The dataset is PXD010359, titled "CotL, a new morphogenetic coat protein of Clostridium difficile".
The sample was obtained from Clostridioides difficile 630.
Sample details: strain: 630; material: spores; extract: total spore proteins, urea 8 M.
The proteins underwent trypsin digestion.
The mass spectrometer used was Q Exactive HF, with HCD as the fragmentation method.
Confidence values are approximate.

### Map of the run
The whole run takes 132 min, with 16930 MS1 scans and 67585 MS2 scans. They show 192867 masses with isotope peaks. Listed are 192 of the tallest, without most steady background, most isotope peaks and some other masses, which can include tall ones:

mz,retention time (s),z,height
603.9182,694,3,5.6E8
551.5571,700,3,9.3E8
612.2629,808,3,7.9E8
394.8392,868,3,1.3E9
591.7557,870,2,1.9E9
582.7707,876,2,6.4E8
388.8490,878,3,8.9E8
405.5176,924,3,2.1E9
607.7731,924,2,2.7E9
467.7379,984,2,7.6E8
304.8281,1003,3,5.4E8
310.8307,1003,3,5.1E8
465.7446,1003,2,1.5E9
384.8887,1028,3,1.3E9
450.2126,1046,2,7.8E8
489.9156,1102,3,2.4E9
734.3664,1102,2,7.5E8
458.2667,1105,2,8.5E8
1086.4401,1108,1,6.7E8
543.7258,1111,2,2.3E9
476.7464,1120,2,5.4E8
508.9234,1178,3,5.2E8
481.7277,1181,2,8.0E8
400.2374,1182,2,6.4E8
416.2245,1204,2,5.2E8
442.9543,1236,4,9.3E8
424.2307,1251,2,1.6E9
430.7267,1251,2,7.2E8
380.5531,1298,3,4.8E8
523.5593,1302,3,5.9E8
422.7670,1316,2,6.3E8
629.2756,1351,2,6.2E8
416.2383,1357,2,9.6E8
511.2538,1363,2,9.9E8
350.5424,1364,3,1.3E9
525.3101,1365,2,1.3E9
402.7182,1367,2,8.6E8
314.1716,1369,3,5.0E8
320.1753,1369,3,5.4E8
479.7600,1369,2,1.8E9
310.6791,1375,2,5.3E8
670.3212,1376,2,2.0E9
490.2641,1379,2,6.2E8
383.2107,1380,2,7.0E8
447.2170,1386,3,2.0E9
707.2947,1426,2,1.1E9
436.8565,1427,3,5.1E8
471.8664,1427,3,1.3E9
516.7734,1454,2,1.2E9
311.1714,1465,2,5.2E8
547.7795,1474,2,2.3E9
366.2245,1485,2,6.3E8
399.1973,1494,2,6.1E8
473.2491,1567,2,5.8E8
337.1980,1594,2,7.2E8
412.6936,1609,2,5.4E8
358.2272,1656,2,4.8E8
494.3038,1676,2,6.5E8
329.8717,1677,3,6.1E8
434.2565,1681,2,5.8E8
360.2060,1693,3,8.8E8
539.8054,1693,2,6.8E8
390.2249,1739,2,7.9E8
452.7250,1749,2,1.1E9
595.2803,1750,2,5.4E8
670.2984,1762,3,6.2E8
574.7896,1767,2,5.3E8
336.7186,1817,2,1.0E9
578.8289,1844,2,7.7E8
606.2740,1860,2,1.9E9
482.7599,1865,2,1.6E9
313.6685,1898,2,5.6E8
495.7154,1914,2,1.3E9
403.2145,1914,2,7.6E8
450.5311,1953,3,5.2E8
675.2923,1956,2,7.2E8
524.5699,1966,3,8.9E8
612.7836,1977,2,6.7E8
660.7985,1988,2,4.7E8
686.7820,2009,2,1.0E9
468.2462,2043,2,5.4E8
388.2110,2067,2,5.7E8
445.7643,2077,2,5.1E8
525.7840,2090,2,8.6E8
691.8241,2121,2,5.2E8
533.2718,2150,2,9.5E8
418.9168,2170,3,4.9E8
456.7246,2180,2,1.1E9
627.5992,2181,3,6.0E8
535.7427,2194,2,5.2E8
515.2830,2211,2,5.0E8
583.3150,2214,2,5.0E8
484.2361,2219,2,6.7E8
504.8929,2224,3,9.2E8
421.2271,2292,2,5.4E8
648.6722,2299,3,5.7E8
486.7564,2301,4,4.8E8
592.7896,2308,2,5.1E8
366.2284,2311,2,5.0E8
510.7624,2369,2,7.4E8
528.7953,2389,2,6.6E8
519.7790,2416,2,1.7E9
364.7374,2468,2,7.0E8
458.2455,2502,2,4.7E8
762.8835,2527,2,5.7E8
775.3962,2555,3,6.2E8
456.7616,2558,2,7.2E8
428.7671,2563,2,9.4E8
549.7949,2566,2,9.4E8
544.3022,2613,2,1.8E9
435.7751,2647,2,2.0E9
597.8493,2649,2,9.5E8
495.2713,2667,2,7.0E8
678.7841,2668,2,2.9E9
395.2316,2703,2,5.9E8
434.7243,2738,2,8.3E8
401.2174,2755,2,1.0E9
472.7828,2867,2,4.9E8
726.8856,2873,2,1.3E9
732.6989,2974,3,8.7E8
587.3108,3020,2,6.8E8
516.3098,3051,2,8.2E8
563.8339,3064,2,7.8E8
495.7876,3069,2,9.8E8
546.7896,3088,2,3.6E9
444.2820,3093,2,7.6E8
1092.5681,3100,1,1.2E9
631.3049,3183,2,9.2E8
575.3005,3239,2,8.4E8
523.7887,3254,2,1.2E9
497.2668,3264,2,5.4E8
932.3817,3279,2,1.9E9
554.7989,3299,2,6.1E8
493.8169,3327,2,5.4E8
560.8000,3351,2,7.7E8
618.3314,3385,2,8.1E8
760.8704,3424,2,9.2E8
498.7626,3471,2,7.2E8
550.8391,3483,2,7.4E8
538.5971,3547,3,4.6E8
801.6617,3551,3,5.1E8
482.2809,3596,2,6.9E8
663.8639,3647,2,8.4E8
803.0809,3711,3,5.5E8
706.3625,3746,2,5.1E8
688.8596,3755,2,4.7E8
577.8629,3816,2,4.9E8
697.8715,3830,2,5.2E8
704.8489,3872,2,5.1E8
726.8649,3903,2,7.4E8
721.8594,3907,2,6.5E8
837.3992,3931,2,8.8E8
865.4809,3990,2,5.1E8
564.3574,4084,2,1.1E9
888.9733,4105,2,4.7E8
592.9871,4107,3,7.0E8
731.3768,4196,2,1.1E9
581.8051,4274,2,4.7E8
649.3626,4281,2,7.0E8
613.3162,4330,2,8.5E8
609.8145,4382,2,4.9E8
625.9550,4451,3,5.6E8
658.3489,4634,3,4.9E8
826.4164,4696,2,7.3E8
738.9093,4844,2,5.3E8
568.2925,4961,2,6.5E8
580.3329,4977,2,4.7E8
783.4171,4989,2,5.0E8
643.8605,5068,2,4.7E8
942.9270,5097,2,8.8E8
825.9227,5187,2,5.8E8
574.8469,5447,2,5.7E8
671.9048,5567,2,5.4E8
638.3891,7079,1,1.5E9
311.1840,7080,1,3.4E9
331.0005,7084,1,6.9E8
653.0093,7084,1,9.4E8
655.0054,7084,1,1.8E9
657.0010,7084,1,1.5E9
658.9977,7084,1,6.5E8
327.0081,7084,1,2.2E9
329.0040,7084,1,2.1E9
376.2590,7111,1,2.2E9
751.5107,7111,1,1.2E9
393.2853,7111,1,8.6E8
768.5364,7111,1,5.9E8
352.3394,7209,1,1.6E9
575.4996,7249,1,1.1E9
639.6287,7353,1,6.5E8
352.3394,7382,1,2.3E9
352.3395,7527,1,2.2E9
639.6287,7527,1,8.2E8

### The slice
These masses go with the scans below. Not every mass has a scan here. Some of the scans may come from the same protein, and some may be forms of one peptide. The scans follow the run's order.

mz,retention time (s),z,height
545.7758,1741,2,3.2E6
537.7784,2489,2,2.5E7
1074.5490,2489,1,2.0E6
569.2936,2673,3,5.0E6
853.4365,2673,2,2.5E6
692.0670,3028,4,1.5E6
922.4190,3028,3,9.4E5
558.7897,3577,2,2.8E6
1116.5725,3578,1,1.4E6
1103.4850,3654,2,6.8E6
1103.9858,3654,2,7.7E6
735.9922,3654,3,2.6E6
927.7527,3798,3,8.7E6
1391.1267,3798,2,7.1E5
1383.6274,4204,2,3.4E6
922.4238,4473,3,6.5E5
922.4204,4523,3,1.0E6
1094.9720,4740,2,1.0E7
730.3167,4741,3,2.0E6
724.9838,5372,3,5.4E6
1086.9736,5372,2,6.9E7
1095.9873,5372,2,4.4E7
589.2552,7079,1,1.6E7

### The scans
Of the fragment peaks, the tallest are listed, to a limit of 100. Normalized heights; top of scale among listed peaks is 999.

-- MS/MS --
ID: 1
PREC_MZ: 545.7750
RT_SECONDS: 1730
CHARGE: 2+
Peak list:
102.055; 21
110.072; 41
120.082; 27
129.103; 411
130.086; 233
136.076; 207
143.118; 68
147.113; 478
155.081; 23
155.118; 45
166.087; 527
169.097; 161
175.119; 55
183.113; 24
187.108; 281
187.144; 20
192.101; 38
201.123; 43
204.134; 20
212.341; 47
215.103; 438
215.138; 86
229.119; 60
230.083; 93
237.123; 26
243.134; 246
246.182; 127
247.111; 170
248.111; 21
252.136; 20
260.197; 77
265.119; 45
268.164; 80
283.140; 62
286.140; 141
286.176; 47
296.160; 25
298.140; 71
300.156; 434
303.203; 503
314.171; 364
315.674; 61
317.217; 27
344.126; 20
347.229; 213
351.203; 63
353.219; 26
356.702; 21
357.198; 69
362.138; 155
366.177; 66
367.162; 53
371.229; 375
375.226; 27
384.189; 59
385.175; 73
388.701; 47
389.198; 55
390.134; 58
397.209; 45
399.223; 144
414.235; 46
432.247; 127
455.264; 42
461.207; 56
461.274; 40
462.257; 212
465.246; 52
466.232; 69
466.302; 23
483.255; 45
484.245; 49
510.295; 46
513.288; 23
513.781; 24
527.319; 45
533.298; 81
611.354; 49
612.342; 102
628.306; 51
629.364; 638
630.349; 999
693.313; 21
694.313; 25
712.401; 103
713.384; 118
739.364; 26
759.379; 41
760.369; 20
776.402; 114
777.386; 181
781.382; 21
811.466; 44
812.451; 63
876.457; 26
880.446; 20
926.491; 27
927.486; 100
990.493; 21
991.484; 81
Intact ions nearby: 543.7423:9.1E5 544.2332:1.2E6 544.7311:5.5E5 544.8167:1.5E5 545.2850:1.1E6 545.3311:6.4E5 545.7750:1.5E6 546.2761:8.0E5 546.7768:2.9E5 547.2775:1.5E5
Explained peaks: 630.35 (y6), 147.11 (y1), 215.10 (b2), 129.10 (y1-H2O), 314.17 (b3), 187.11 (a2), 130.09 (y1-NH3), 347.23 (y3), 462.26 (y4), 777.39 (y7), 362.14 (int(DVM(+15.99))), 246.18 (y2), 713.38 (y7-CH4SO), 612.34 (y6-H2O), 927.49 (y9-CH4SO), 533.30 (y5), 991.48 (y9), 385.18 (int(PAN(+0.98)T)), 357.20 (y7-CH4SO(2+)), 812.45 (y8-CH4SO), 315.67 (y6(2+)), 461.21 (b4), 389.20 (y7(2+)), 484.25 (int(PAN(+0.98)TV)), 286.18 (a3), 397.21 (b4-CH4SO), 759.38 (y7-H2O), 876.46 (y8), 296.16 (b3-H2O), 513.78 (prec-CH4SO(2+)), 760.37 (y7-NH3), 880.45 (b9-CH4SO)
First choice: VDVM(+15.99)PAN(+0.98)TVK, very strong, 99%
Protein: Pyruvate:ferredoxin oxidoreductase (pfo, Q183B6)

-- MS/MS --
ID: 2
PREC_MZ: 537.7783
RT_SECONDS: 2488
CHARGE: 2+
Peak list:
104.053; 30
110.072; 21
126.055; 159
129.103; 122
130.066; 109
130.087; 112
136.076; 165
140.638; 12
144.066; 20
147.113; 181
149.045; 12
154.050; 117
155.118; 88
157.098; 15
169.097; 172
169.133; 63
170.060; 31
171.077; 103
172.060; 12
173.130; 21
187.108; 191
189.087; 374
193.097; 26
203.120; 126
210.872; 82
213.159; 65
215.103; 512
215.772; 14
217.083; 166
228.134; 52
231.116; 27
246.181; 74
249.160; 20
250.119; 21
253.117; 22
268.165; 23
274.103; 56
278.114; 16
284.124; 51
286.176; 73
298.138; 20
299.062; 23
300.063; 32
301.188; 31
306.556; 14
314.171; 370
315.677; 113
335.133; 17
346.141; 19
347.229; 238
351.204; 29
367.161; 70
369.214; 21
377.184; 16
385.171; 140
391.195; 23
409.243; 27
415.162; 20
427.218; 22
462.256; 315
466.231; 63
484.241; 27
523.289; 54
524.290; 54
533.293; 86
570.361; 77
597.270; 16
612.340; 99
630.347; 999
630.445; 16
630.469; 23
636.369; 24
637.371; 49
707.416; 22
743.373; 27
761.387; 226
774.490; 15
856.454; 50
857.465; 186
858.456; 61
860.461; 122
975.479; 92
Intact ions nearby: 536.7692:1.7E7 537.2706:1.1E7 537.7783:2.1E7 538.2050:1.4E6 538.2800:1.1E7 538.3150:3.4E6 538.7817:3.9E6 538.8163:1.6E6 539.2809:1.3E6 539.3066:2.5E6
Relative to scan 1, the neutral mass is about 15.99 Da lighter. The peaks in common include that scan's b3, y1, y2, y3, y4, y5, y6 and y6(2+). Shifted by that mass: that scan's y7 to 761.39, y8 to 860.46, y9 to 975.48.
Explained peaks: 630.35 (y6), 215.10 (b2), 189.09 (int(N(+0.98)T-CO)), 314.17 (b3), 462.26 (y4), 347.23 (y3), 761.39 (y7), 187.11 (a2), 147.11 (y1), 169.10 (int(PA)), 217.08 (int(N(+0.98)T)), 385.17 (int(PAN(+0.98)T)), 203.12 (int(VM-CO)), 860.46 (y8), 129.10 (y1-H2O), 315.68 (y6(2+)), 130.09 (y1-NH3), 612.34 (y6-H2O), 975.48 (y9), 533.29 (y5), 246.18 (y2), 286.18 (a3), 284.12 (int(PAN(+0.98))), 104.05 (Imm-M), 484.24 (int(PAN(+0.98)TV)), 743.37 (y7-H2O), 231.12 (int(VM)), 415.16 (int(MPAN(+0.98))), 346.14 (int(DVM))
First choice: VDVMPAN(+0.98)TVK, very strong, 99%
Protein: Pyruvate:ferredoxin oxidoreductase (pfo, Q183B6)

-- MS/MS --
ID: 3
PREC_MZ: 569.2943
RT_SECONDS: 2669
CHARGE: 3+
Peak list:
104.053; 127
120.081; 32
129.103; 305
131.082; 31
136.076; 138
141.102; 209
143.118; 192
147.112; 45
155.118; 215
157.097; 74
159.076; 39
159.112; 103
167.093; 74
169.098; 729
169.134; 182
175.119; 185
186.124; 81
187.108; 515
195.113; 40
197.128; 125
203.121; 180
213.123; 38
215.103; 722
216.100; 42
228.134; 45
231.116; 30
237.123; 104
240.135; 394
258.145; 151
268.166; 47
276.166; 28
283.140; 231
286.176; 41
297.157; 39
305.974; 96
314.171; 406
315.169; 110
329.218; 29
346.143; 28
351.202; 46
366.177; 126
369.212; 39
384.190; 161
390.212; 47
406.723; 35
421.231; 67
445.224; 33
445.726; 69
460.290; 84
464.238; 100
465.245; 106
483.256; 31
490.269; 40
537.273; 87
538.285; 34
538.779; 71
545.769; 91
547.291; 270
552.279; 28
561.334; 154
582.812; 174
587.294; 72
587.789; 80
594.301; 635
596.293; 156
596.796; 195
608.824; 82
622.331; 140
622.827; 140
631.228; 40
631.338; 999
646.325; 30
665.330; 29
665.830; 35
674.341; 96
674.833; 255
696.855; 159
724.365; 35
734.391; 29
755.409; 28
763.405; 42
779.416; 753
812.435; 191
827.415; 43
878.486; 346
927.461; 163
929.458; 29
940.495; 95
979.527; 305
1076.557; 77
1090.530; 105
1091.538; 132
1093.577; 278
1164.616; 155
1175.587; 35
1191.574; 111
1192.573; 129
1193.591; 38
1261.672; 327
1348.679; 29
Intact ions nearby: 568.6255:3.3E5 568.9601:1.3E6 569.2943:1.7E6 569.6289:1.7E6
Against scan 2, this peptide measures about 631.32 Da heavier. Shared peaks include scan 2's b2 and b3. Shifted by that mass, divided by the ion's charge: that scan's y4 to 1093.58 (y9 here), y5 to 1164.62 (y10 here), y6 to 1261.67 (y11 here), y6(2+) to 631.34 (y11(2+) here).
Explained peaks: 631.34 (y11(2+)), 779.42 (y6), 169.10 (int(PA)), 215.10 (b2), 594.30 (y5), 187.11 (a2), 314.17 (b3), 878.49 (y7), 1261.67 (y11), 979.53 (y8), 1093.58 (y9), 547.29 (y9(2+)), 283.14 (int(PAN)), 141.10 (int(PA-CO)), 175.12 (y1), 203.12 (int(VM-CO)), 582.81 (y10(2+)), 927.46 (b9), 384.19 (int(PANT)), 696.86 (y12(2+)), 1164.62 (y10), 622.83 (y11-NH3(2+)), 622.33 (y11-H2O(2+)), 104.05 (Imm-M), 315.17 (int(NTV)), 537.27 (y4), 1076.56 (y9-NH3), 538.78 (y9-NH3(2+)), 390.21 (y6(2+)), 216.10 (int(NT)), 286.18 (a3), 490.27 (y8(2+)), 297.16 (int(NTV-H2O)), 538.29 (y9-H2O(2+)), 120.08 (Imm-F), 483.26 (int(PANTV)), 231.12 (int(VM)), 346.14 (int(DVM))
First choice: VDVMPANTVK(+57.02)GSQFR, strong, 90%
Protein: Pyruvate:ferredoxin oxidoreductase (pfo, Q183B6)

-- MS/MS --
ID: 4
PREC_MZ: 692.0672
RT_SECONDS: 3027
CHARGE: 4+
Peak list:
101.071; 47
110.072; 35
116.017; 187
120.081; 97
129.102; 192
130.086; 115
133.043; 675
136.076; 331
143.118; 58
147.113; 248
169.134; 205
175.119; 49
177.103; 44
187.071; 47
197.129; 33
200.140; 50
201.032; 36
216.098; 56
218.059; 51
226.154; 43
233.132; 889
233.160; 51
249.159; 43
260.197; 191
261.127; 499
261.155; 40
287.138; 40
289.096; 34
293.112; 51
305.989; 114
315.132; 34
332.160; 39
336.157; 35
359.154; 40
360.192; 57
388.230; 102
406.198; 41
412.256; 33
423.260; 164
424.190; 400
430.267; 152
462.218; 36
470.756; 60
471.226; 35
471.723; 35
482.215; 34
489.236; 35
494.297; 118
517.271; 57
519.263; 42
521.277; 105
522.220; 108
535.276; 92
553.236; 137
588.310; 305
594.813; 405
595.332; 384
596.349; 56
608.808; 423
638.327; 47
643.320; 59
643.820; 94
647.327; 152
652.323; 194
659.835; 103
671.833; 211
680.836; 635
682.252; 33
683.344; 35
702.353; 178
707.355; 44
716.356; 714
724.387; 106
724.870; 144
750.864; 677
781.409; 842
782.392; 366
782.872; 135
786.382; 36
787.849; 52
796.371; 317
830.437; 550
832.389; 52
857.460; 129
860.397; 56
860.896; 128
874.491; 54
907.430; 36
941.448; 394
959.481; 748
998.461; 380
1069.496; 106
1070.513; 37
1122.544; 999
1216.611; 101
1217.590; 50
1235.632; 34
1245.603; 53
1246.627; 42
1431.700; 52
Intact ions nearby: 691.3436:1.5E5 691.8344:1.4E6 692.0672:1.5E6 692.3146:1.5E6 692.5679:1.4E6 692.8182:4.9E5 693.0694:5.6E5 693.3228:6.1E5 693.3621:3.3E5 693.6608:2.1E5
Explained peaks: 781.41 (y7), 133.04 (Imm-C(cam)), 941.45 (y8), 998.46 (y9), 136.08 (Imm-Y), 147.11 (y1), 652.32 (b11-H2O(2+)), 129.10 (y1-H2O), 260.20 (y2), 423.26 (y3), 494.30 (y4), 130.09 (y1-NH3), 1069.50 (y10), 724.39 (y6), 120.08 (Imm-F), 101.07 (Imm-Q), 707.36 (y6-NH3), 462.22 (y8-H2O(2+)), 471.72 (y8(2+)+i), 471.23 (y8(2+))
First choice: GSQFRQPLMEFSGAC(+57.02)AGC(+57.02)GETAYIK, strong, 90%
Protein: Pyruvate:ferredoxin oxidoreductase (pfo, Q183B6)
Probably co-isolated: M(+15.99)LYEIEAENVR (2+, m/z 691.83): 175.12 (y1), 261.13 (b2), 388.23 (y3), 424.19 (b3), 517.27 (y4), 553.24 (b4), 588.31 (y5), 830.44 (y7), 959.48 (y8), 1122.54 (y9), 1235.63 (y10)

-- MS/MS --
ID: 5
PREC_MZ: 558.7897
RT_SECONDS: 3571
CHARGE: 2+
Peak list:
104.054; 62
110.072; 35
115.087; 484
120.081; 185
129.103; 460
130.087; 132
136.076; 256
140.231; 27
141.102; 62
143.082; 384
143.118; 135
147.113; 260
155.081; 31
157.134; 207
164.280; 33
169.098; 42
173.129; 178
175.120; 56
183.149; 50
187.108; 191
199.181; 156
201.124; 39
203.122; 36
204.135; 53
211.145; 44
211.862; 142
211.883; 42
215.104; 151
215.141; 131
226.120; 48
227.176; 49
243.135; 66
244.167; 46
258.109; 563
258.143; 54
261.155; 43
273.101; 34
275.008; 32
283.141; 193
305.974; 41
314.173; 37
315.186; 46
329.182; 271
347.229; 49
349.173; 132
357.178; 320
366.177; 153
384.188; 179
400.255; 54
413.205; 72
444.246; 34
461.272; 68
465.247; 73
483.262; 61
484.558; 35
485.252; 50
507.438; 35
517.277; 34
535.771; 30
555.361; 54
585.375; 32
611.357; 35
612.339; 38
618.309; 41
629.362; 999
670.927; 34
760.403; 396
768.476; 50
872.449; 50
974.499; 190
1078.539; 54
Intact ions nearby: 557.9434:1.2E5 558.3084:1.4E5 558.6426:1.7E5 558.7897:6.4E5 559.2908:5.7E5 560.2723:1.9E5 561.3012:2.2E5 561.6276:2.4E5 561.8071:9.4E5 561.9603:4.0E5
Explained peaks: 629.36 (y6), 258.11 (b2), 115.09 (a1), 129.10 (y1-H2O), 760.40 (y7), 143.08 (b1), 357.18 (b3), 329.18 (a3), 147.11 (y1), 283.14 (int(PAN)), 187.11 (int(DV-CO)), 974.50 (y9), 384.19 (int(PANT)), 173.13 (int(TV-CO)), 215.10 (int(DV)), 130.09 (y1-NH3), 461.27 (y4), 104.05 (Imm-M), 141.10 (int(PA-CO)), 258.14 (y5-NH3(2+)), 347.23 (y3), 315.19 (y6(2+)), 169.10 (int(PA)), 201.12 (int(TV)), 612.34 (y6-NH3), 611.36 (y6-H2O), 444.25 (y4-NH3)
First choice: (+43.01)-VDVMPANTVK, strong, 90%
Protein: Pyruvate:ferredoxin oxidoreductase (pfo, Q183B6)

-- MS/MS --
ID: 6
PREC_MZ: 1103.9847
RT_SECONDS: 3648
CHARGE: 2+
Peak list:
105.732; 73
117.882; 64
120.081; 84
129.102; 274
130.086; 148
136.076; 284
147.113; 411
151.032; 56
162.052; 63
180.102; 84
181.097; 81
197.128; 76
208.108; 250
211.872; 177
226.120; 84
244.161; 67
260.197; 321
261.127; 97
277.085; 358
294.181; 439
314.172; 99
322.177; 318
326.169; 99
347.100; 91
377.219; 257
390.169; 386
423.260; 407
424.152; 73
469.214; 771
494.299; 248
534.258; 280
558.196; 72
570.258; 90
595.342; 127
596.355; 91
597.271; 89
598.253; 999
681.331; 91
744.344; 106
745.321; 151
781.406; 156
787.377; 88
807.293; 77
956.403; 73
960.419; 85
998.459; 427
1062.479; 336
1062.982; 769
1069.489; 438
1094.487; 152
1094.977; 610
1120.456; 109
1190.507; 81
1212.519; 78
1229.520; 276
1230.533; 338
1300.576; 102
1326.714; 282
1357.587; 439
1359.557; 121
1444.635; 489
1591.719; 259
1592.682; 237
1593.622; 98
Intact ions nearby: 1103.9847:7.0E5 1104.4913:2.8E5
Explained peaks: 598.25 (b5-NH3), 469.21 (b4-NH3), 1094.98 (prec-NH3(2+)), 1444.64 (y14), 1357.59 (y13), 1069.49 (y10), 998.46 (y9), 147.11 (y1), 423.26 (y3), 390.17 (int(LM(+15.99)E)), 277.09 (int(M(+15.99)E)), 1230.53 (y11+i), 260.20 (y2), 322.18 (b3-NH3), 136.08 (Imm-Y), 1229.52 (y11), 129.10 (y1-H2O), 1591.72 (y15), 208.11 (b2-H2O), 494.30 (y4), 781.41 (y7), 1094.49 (prec-H2O(2+)), 745.32 (b6-NH3), 130.09 (y1-NH3), 595.34 (y5), 1120.46 (b10-NH3), 744.34 (b6-H2O), 1300.58 (y12), 1593.62 (b15-H2O), 261.13 (int(LM(+15.99))), 347.10 (int(C(+57.02)GE)), 597.27 (b5-H2O), 960.42 (b9-NH3), 226.12 (b2), 120.08 (Imm-F), 1190.51 (b11-H2O), 1212.52 (y11-NH3), 424.15 (int(M(+15.99)EF))
First choice: QPLM(+15.99)EFSGAC(+57.02)AGC(+57.02)GETAYIK with an M+1 precursor, very strong, 99%
Protein: Pyruvate:ferredoxin oxidoreductase (pfo, Q183B6)

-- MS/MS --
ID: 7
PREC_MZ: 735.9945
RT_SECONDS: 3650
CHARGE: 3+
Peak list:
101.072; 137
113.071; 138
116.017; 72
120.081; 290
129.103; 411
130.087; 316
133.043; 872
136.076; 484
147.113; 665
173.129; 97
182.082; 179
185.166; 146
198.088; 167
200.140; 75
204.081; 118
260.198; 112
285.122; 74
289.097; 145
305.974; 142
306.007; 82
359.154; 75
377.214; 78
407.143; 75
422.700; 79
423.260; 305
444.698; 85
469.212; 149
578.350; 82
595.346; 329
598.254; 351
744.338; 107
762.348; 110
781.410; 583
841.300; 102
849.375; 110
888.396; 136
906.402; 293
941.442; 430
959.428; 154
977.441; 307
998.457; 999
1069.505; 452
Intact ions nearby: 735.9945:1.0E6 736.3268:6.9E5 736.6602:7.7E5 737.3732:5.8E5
Against scan 4, this peptide measures about 559.28 Da lighter. Shared peaks include scan 4's y1, y2, y3, y7, y8, y9 and y10.
Explained peaks: 998.46 (y9), 133.04 (Imm-C(cam)), 147.11 (y1), 781.41 (y7), 136.08 (Imm-Y), 1069.51 (y10), 941.44 (y8), 129.10 (y1-H2O), 598.25 (b5-NH3), 595.35 (y5), 130.09 (y1-NH3), 977.44 (b9), 423.26 (y3), 906.40 (b8), 120.08 (Imm-F), 959.43 (b9-H2O), 469.21 (b4-NH3), 289.10 (int(GAC(+57.02))), 101.07 (a1), 888.40 (b8-H2O), 260.20 (y2), 762.35 (b6), 849.38 (b7), 744.34 (b6-H2O), 359.15 (int(GETA))
First choice: QPLM(+15.99)EFSGAC(+57.02)AGC(+57.02)GETAYIK, very strong, 99%
Protein: Pyruvate:ferredoxin oxidoreductase (pfo, Q183B6)

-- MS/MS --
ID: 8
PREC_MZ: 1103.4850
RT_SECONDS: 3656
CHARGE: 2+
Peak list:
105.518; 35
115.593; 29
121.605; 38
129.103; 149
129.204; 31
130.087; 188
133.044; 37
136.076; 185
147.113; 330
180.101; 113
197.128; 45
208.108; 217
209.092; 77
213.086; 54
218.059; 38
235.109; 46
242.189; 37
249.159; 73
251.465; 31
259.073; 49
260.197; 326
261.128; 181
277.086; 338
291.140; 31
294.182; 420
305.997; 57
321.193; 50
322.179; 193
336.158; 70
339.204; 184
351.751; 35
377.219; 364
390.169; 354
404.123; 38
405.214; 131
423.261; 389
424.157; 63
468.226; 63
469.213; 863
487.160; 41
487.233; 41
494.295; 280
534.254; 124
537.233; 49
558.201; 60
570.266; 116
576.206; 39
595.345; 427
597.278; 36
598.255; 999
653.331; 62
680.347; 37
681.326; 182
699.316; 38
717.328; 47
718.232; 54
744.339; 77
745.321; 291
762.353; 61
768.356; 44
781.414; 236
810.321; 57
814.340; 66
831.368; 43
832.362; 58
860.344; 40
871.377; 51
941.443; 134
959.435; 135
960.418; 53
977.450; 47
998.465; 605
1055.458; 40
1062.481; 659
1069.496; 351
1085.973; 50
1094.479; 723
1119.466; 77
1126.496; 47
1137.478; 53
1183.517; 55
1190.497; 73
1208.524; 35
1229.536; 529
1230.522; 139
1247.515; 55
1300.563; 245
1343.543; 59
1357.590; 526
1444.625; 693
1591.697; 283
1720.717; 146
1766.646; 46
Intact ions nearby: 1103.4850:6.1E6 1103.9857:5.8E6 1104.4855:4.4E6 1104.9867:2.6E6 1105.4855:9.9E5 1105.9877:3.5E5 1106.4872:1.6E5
Same neutral mass as scan 7, in a different charge state and at about the same time. Recurring here: scan 7's y1, y2, y3, y5, y7, y8, y9 and y10.
Explained peaks: 598.26 (b5-NH3), 469.21 (b4-NH3), 1094.48 (prec-H2O(2+)), 1444.63 (y14), 998.47 (y9), 1229.54 (y11), 1357.59 (y13), 595.35 (y5), 423.26 (y3), 390.17 (int(LM(+15.99)E)), 1069.50 (y10), 277.09 (int(M(+15.99)E)), 147.11 (y1), 260.20 (y2), 745.32 (b6-NH3), 1591.70 (y15), 494.30 (y4), 1300.56 (y12), 781.41 (y7), 208.11 (b2-H2O), 322.18 (b3-NH3), 130.09 (y1-NH3), 136.08 (Imm-Y), 339.20 (b3), 261.13 (int(LM(+15.99))), 129.10 (y1-H2O), 1720.72 (y16), 959.44 (b9-H2O), 941.44 (y8), 744.34 (b6-H2O), 209.09 (b2-NH3), 1119.47 (b10-H2O), 1190.50 (b11-H2O), 336.16 (int(TAY)), 424.16 (int(M(+15.99)EF)), 468.23 (b4-H2O), 762.35 (b6), 832.36 (b7-NH3), 1247.52 (b12-H2O), 960.42 (b9-NH3), 1137.48 (b10), 321.19 (b3-H2O), 259.07 (int(M(+15.99)E-H2O)), 977.45 (b9), 235.11 (int(FS)), 831.37 (b7-H2O), 218.06 (int(GC(+57.02))), 404.12 (int(GC(+57.02)GE)), 242.19 (y2-H2O), 133.04 (Imm-C(cam)), 597.28 (b5-H2O), 1208.52 (b11)
First choice: QPLM(+15.99)EFSGAC(+57.02)AGC(+57.02)GETAYIK, very strong, 99%
Protein: Pyruvate:ferredoxin oxidoreductase (pfo, Q183B6)

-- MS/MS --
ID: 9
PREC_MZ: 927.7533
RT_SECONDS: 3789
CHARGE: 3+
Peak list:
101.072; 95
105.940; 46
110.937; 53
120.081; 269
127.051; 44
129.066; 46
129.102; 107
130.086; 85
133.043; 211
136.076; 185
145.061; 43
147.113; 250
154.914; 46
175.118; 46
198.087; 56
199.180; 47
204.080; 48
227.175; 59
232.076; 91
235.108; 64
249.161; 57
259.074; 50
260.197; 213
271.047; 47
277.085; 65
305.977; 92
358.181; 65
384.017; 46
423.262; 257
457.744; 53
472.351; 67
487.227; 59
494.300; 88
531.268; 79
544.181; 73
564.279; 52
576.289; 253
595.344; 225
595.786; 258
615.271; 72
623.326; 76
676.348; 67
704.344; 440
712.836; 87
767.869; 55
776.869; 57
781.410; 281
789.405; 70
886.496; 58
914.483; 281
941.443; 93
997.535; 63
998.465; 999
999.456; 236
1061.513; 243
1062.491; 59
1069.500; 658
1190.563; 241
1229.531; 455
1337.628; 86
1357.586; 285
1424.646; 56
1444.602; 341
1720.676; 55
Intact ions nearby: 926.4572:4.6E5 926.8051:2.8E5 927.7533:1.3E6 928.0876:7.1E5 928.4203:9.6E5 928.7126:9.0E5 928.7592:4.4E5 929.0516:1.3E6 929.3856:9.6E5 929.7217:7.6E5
Compared with scan 4, this peptide measures about 16.00 Da heavier. The peaks in common include scan 4's y1, y2, y3, y4, y7, y8, y9 and y10.
Explained peaks: 998.47 (y9), 1069.50 (y10), 1229.53 (y11), 704.34 (b6), 1444.60 (y14), 1357.59 (y13), 914.48 (b8), 781.41 (y7), 120.08 (Imm-F), 595.79 (b10(2+)), 423.26 (y3), 576.29 (b5), 147.11 (y1), 1061.51 (b9), 1190.56 (b10), 595.34 (y5), 260.20 (y2), 133.04 (Imm-C(cam)), 136.08 (Imm-Y), 129.10 (y1-H2O), 101.07 (Imm-Q), 941.44 (y8), 232.08 (int(AC(+57.02))), 494.30 (y4), 712.84 (b12(2+)), 1337.63 (b11), 130.09 (y1-NH3), 531.27 (b9(2+)), 615.27 (y11(2+)), 676.35 (a6), 277.09 (int(M(+15.99)E)), 358.18 (int(PLM(+15.99))), 235.11 (int(FS)), 886.50 (a8), 776.87 (b14(2+)), 1424.65 (b12), 767.87 (b14-H2O(2+)), 457.74 (b8(2+)), 259.07 (int(M(+15.99)E-H2O)), 204.08 (int(AC(+57.02)-CO)), 129.07 (int(GA)), 127.05 (b2-H2O), 145.06 (b2)
First choice: GSQFRQPLM(+15.99)EFSGAC(+57.02)AGC(+57.02)GETAYIK, very strong, 99%
Protein: Pyruvate:ferredoxin oxidoreductase (pfo, Q183B6)

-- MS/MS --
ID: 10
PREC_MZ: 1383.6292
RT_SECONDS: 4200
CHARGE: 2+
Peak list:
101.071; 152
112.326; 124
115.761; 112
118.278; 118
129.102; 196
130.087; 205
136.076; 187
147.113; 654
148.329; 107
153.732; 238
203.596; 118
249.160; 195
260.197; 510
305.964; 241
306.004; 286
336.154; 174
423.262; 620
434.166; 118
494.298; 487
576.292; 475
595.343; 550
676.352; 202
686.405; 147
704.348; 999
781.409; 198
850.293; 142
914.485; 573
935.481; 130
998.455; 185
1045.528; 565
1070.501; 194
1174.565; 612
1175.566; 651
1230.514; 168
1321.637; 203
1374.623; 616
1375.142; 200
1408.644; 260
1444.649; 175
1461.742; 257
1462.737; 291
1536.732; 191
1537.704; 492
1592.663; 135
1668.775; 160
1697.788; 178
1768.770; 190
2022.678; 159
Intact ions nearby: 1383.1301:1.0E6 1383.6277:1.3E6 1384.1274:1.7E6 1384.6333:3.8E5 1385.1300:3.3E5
Explained peaks: 704.35 (b6), 147.11 (y1), 1175.57 (b10+i), 423.26 (y3), 1374.62 (prec-NH3(2+)), 1174.57 (b10), 914.49 (b8), 1045.53 (b9), 595.34 (y5), 260.20 (y2), 494.30 (y4), 576.29 (b5), 130.09 (y1-NH3), 1321.64 (b11), 676.35 (a6), 781.41 (y7), 129.10 (y1-H2O), 1536.73 (b14), 136.08 (Imm-Y), 998.46 (y9), 336.15 (int(TAY)), 101.07 (Imm-Q)
First choice: GSQFRQPLMEFSGAC(+57.02)AGC(+57.02)GETAYIK with an M+1 precursor, very strong, 99%
Protein: Pyruvate:ferredoxin oxidoreductase (pfo, Q183B6)

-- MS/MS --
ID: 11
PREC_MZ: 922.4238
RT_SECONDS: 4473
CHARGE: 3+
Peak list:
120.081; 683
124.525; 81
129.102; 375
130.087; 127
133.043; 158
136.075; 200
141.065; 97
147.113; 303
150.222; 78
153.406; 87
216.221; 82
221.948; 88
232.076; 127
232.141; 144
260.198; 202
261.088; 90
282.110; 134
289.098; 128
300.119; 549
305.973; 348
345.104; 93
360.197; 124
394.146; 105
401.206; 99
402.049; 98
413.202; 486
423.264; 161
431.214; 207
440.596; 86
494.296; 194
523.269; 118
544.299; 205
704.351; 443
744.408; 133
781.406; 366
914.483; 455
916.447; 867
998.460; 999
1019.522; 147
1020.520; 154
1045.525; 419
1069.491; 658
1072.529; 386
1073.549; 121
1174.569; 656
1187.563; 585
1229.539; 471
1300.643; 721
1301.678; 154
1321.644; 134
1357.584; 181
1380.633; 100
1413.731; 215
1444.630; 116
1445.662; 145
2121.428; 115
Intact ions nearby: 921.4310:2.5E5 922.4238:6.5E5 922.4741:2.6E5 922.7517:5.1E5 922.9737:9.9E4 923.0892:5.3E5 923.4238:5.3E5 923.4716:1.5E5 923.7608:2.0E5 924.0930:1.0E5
The same neutral mass as scan 4, in a different charge state, but 24 min later. Shared peaks include that scan's y1, y2, y3, y4, y7, y9 and y10.
Explained peaks: 998.46 (y9), 120.08 (Imm-F), 1069.49 (y10), 1174.57 (b10), 1229.54 (y11), 914.48 (b8), 704.35 (b6), 1045.53 (b9), 129.10 (y1-H2O), 781.41 (y7), 147.11 (y1), 260.20 (y2), 136.08 (Imm-Y), 494.30 (y4), 1357.58 (y13), 423.26 (y3), 133.04 (Imm-C(cam)), 1321.64 (b11), 289.10 (int(GAC(+57.02))), 232.08 (int(AC(+57.02))), 130.09 (y1-NH3), 523.27 (b9(2+)), 1444.63 (y14), 401.21 (b7(2+))
First choice: GSQFRQPLMEFSGAC(+57.02)AGC(+57.02)GETAYIK, very strong, 99%
Protein: Pyruvate:ferredoxin oxidoreductase (pfo, Q183B6)

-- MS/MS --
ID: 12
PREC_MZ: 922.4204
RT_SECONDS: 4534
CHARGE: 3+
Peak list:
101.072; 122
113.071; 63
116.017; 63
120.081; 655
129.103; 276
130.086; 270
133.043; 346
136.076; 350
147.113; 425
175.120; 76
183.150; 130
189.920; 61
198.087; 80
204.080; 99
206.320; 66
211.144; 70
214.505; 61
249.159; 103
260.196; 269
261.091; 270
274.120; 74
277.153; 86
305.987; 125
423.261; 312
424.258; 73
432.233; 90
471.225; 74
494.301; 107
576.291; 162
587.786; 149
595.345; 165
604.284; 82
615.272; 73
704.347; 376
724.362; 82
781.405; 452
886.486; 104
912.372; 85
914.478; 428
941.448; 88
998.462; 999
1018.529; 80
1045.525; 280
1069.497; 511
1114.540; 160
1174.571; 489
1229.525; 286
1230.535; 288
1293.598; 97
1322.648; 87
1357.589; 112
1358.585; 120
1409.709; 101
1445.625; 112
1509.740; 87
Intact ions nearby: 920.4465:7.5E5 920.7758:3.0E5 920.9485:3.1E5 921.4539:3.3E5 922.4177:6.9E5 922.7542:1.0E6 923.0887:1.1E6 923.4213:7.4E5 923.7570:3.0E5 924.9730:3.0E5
The same neutral mass as scan 4, at another charge, but 25 min later. The peaks in common include scan 4's y2, y3, y4, y7, y8, y8(2+), y9 and y10.
Explained peaks: 998.46 (y9), 120.08 (Imm-F), 1069.50 (y10), 1174.57 (b10), 781.41 (y7), 914.48 (b8), 147.11 (y1), 704.35 (b6), 136.08 (Imm-Y), 133.04 (Imm-C(cam)), 423.26 (y3), 1230.54 (y11+i), 1229.53 (y11), 1045.53 (b9), 129.10 (y1-H2O), 130.09 (y1-NH3), 261.09 (int(ME)), 260.20 (y2), 595.35 (y5), 576.29 (b5), 587.79 (b10(2+)), 183.15 (int(PL-CO)), 101.07 (Imm-Q), 1358.59 (y13+i), 1357.59 (y13), 494.30 (y4), 886.49 (a8), 249.16 (int(YI-CO)), 432.23 (int(QFR)), 941.45 (y8), 277.15 (int(YI)), 471.23 (y8(2+)), 615.27 (y11(2+)), 211.14 (int(PL))
First choice: GSQFRQPLMEFSGAC(+57.02)AGC(+57.02)GETAYIK, very strong, 99%
Protein: Pyruvate:ferredoxin oxidoreductase (pfo, Q183B6)

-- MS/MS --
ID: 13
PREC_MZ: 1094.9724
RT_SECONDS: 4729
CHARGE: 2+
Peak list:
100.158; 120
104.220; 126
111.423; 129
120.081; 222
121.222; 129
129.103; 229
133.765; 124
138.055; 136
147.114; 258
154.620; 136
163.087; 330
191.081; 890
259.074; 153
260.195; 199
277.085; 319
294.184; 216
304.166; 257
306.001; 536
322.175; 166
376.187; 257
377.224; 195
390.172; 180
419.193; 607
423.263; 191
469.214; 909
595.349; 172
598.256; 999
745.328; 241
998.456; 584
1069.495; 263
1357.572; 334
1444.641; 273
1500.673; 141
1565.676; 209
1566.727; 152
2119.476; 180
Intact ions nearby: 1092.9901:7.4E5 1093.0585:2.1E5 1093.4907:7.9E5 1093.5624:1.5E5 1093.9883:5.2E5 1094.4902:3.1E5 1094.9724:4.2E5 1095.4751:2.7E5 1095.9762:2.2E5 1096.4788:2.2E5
Compared with scan 8, this peptide measures about 17.03 Da lighter. Shared peaks include scan 8's y1, y2, y3, y5, y9, y10, y13 and y14. Moved by the same mass: that scan's b3 to 322.18, b6 to 745.33.
Explained peaks: 598.26 (b5), 469.21 (b4), 191.08 (b2-H2O), 998.46 (y9), 1357.57 (y13), 277.09 (int(M(+15.99)E)), 1444.64 (y14), 1069.50 (y10), 147.11 (y1), 304.17 (b3-H2O), 745.33 (b6), 129.10 (y1-H2O), 120.08 (Imm-F), 294.18 (a3), 260.20 (y2), 423.26 (y3), 390.17 (int(LM(+15.99)E)), 595.35 (y5), 322.18 (b3), 259.07 (int(M(+15.99)E-H2O))
First choice: (-17.03)-QPLM(+15.99)EFSGAC(+57.02)AGC(+57.02)GETAYIK, very strong, 99%
Protein: Pyruvate:ferredoxin oxidoreductase (pfo, Q183B6)

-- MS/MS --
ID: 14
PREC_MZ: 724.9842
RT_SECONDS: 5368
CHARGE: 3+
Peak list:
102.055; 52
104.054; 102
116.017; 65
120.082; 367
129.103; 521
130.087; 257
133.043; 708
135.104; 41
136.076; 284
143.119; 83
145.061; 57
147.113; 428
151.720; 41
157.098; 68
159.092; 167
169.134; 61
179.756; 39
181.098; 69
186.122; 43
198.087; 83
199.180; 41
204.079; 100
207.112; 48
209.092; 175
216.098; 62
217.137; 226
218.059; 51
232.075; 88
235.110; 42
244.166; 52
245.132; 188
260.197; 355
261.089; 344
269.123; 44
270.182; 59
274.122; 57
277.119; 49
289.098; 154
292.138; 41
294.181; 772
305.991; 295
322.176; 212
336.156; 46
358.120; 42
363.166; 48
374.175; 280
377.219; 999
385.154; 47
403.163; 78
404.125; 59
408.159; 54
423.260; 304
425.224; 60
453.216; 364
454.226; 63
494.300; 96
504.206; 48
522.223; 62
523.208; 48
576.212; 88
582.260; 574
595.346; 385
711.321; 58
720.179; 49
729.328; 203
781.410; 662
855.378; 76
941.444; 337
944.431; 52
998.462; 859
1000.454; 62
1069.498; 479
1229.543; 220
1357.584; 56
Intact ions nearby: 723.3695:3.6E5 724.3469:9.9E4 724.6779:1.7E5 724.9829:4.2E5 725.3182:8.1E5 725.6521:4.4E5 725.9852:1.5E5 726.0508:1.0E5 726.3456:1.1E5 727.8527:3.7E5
Against scan 13, the neutral mass is about 16.00 Da lighter. Shared peaks include scan 13's b3, y1, y2, y3, y5, y9, y10 and y13. Moved by the same mass: that scan's b4 to 453.22, b5 to 582.26, b6 to 729.33.
Explained peaks: 998.46 (y9), 294.18 (a3), 133.04 (Imm-C(cam)), 781.41 (y7), 582.26 (b5), 129.10 (y1-H2O), 1069.50 (y10), 147.11 (y1), 595.35 (y5), 120.08 (Imm-F), 453.22 (b4), 260.20 (y2), 261.09 (int(ME)), 941.44 (y8), 423.26 (y3), 136.08 (Imm-Y), 374.18 (int(LME)), 130.09 (y1-NH3), 217.14 (int(LM-CO)), 1229.54 (y11), 322.18 (b3), 729.33 (b6), 245.13 (int(LM)), 209.09 (b2), 289.10 (int(GAC(+57.02))), 104.05 (Imm-M), 204.08 (int(AC(+57.02)-CO)), 494.30 (y4), 232.08 (int(AC(+57.02))), 198.09 (int(SGA-H2O)), 855.38 (b8-H2O), 181.10 (a2), 216.10 (int(SGA)), 425.22 (a4), 404.13 (int(GC(+57.02)GE)), 711.32 (b6-H2O), 145.06 (int(SG)), 1357.58 (y13), 408.16 (int(MEF)), 102.06 (Imm-E), 218.06 (int(GC(+57.02))), 277.12 (int(EF)), 207.11 (int(FS-CO)), 363.17 (int(FSGA)), 336.16 (int(TAY)), 235.11 (int(FS))
First choice: (-17.03)-QPLMEFSGAC(+57.02)AGC(+57.02)GETAYIK, very strong, 99%
Protein: Pyruvate:ferredoxin oxidoreductase (pfo, Q183B6)

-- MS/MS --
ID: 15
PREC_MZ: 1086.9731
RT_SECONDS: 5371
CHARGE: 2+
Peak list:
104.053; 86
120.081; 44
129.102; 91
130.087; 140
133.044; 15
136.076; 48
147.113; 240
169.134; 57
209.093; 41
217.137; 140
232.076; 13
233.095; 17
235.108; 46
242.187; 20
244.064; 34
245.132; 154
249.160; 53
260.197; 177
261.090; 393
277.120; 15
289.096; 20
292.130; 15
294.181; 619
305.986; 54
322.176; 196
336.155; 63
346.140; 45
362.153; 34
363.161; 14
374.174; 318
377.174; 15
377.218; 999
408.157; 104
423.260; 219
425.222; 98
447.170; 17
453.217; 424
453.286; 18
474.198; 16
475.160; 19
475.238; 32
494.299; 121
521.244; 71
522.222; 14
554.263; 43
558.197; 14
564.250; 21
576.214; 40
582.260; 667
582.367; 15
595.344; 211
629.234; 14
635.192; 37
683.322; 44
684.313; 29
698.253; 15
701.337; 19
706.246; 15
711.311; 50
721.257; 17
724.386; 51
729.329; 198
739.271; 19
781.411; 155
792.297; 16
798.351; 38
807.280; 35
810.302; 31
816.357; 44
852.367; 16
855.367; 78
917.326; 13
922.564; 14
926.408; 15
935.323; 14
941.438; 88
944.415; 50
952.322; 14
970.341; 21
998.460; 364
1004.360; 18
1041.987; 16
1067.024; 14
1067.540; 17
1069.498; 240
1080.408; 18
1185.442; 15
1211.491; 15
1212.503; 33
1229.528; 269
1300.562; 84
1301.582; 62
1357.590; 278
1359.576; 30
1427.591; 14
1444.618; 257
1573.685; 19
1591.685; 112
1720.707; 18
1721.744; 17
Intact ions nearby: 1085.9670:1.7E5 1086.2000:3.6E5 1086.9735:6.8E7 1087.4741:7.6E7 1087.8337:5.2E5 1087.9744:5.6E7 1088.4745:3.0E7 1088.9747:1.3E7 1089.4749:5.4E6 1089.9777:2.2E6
The same neutral mass as scan 14, in a different charge state and at about the same time. Recurring here: that scan's y4, y5, y7, y8, y9, y10, y11 and y13.
Explained peaks: 582.26 (b5), 294.18 (a3), 453.22 (b4), 261.09 (int(ME)), 998.46 (y9), 374.17 (int(LME)), 1357.59 (y13), 1229.53 (y11), 1444.62 (y14), 147.11 (y1), 1069.50 (y10), 423.26 (y3), 595.34 (y5), 729.33 (b6), 322.18 (b3), 260.20 (y2), 781.41 (y7), 245.13 (int(LM)), 130.09 (y1-NH3), 217.14 (int(LM-CO)), 494.30 (y4), 1591.69 (y15), 408.16 (int(MEF)), 425.22 (a4), 129.10 (y1-H2O), 941.44 (y8), 104.05 (Imm-M), 1300.56 (y12), 855.37 (b8-H2O), 521.24 (int(LMEF)), 336.16 (int(TAY)), 724.39 (y6), 944.42 (b9), 711.31 (b6-H2O), 136.08 (Imm-Y), 235.11 (int(FS)), 120.08 (Imm-F), 816.36 (b7), 554.26 (a5), 209.09 (b2), 798.35 (b7-H2O), 1212.50 (y11-NH3), 564.25 (b5-H2O), 289.10 (int(GAC(+57.02))), 242.19 (y2-H2O), 1573.69 (y15-H2O), 701.34 (a6), 233.10 (int(ME-CO)), 292.13 (int(FSG)), 133.04 (Imm-C(cam)), 277.12 (int(EF)), 1427.59 (y14-NH3), 232.08 (int(AC(+57.02)))
First choice: (-17.03)-QPLMEFSGAC(+57.02)AGC(+57.02)GETAYIK, very strong, 99%
Protein: Pyruvate:ferredoxin oxidoreductase (pfo, Q183B6)

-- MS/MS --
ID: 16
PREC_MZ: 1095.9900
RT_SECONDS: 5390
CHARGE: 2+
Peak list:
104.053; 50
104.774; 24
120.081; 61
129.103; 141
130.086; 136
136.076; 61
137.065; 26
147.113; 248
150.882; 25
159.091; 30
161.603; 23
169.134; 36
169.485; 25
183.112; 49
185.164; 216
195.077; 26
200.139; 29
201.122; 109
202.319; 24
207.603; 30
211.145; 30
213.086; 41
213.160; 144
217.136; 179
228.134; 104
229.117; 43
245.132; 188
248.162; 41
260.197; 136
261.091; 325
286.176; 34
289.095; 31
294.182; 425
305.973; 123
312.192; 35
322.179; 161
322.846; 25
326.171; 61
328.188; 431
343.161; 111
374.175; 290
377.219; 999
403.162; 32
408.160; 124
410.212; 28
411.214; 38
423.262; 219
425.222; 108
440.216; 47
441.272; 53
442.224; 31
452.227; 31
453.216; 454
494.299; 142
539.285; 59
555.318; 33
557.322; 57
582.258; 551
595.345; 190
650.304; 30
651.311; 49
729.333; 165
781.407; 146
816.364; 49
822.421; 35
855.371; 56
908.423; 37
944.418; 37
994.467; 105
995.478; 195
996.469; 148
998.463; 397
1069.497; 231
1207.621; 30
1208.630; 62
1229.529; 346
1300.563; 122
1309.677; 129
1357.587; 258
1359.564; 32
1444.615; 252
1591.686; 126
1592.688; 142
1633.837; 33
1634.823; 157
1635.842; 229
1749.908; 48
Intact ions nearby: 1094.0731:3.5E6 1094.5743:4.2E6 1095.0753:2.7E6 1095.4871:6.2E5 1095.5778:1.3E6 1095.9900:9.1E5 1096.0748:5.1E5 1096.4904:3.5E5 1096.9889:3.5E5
Explained peaks: 582.26 (b5-NH3), 453.22 (b4-NH3), 998.46 (y9), 1229.53 (y11), 261.09 (int(ME)), 374.18 (int(LME)), 1357.59 (y13), 1444.62 (y14), 147.11 (y1), 1069.50 (y10), 423.26 (y3), 595.35 (y5), 245.13 (int(LM)), 217.14 (int(LM-CO)), 729.33 (b6-NH3), 322.18 (b3-NH3), 781.41 (y7), 494.30 (y4), 1592.69 (y15+i), 129.10 (y1-H2O), 260.20 (y2), 130.09 (y1-NH3), 1591.69 (y15), 408.16 (int(MEF)), 1300.56 (y12), 120.08 (Imm-F), 136.08 (Imm-Y), 104.05 (Imm-M), 816.36 (b7-NH3), 944.42 (b9-NH3), 289.10 (int(GAC(+57.02))), 211.15 (int(PL))
First choice: QPLMEFSGAC(+57.02)AGC(+57.02)GETAYIK with an M+1 precursor, very strong, 98%
Protein: Pyruvate:ferredoxin oxidoreductase (pfo, Q183B6)

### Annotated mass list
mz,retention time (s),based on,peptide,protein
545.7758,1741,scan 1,VDVM(+15.99)PAN(+0.98)TVK,pfo
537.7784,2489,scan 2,VDVMPAN(+0.98)TVK,pfo
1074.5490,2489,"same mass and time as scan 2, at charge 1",VDVMPAN(+0.98)TVK,pfo
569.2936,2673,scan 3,VDVMPANTVK(+57.02)GSQFR,pfo
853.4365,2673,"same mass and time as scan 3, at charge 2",VDVMPANTVK(+57.02)GSQFR,pfo
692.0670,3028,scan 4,GSQFRQPLMEFSGAC(+57.02)AGC(+57.02)GETAYIK,pfo
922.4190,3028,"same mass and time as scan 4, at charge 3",GSQFRQPLMEFSGAC(+57.02)AGC(+57.02)GETAYIK,pfo
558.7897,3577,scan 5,(+43.01)-VDVMPANTVK,pfo
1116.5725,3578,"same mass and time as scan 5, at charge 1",(+43.01)-VDVMPANTVK,pfo
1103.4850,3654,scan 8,QPLM(+15.99)EFSGAC(+57.02)AGC(+57.02)GETAYIK,pfo
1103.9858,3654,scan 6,QPLM(+15.99)EFSGAC(+57.02)AGC(+57.02)GETAYIK with an M+1 precursor,pfo
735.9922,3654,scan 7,QPLM(+15.99)EFSGAC(+57.02)AGC(+57.02)GETAYIK,pfo
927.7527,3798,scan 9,GSQFRQPLM(+15.99)EFSGAC(+57.02)AGC(+57.02)GETAYIK,pfo
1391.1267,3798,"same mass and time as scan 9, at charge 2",GSQFRQPLM(+15.99)EFSGAC(+57.02)AGC(+57.02)GETAYIK,pfo
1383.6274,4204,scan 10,GSQFRQPLMEFSGAC(+57.02)AGC(+57.02)GETAYIK with an M+1 precursor,pfo
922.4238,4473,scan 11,GSQFRQPLMEFSGAC(+57.02)AGC(+57.02)GETAYIK,pfo
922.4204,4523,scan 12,GSQFRQPLMEFSGAC(+57.02)AGC(+57.02)GETAYIK,pfo
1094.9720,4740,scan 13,(-17.03)-QPLM(+15.99)EFSGAC(+57.02)AGC(+57.02)GETAYIK,pfo
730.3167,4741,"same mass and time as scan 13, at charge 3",(-17.03)-QPLM(+15.99)EFSGAC(+57.02)AGC(+57.02)GETAYIK,pfo
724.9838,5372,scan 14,(-17.03)-QPLMEFSGAC(+57.02)AGC(+57.02)GETAYIK,pfo
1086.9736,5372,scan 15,(-17.03)-QPLMEFSGAC(+57.02)AGC(+57.02)GETAYIK,pfo
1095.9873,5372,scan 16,QPLMEFSGAC(+57.02)AGC(+57.02)GETAYIK with an M+1 precursor,pfo
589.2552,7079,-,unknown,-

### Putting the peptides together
- Scans 1, 2, 3, 4, 5, 6, 7, 8, 9, 10, 11, 12, 13, 14, 15 and 16: 4 peptides of Pyruvate:ferredoxin oxidoreductase (pfo, Q183B6). These scans cover residues 791-825 of its 1179 residues.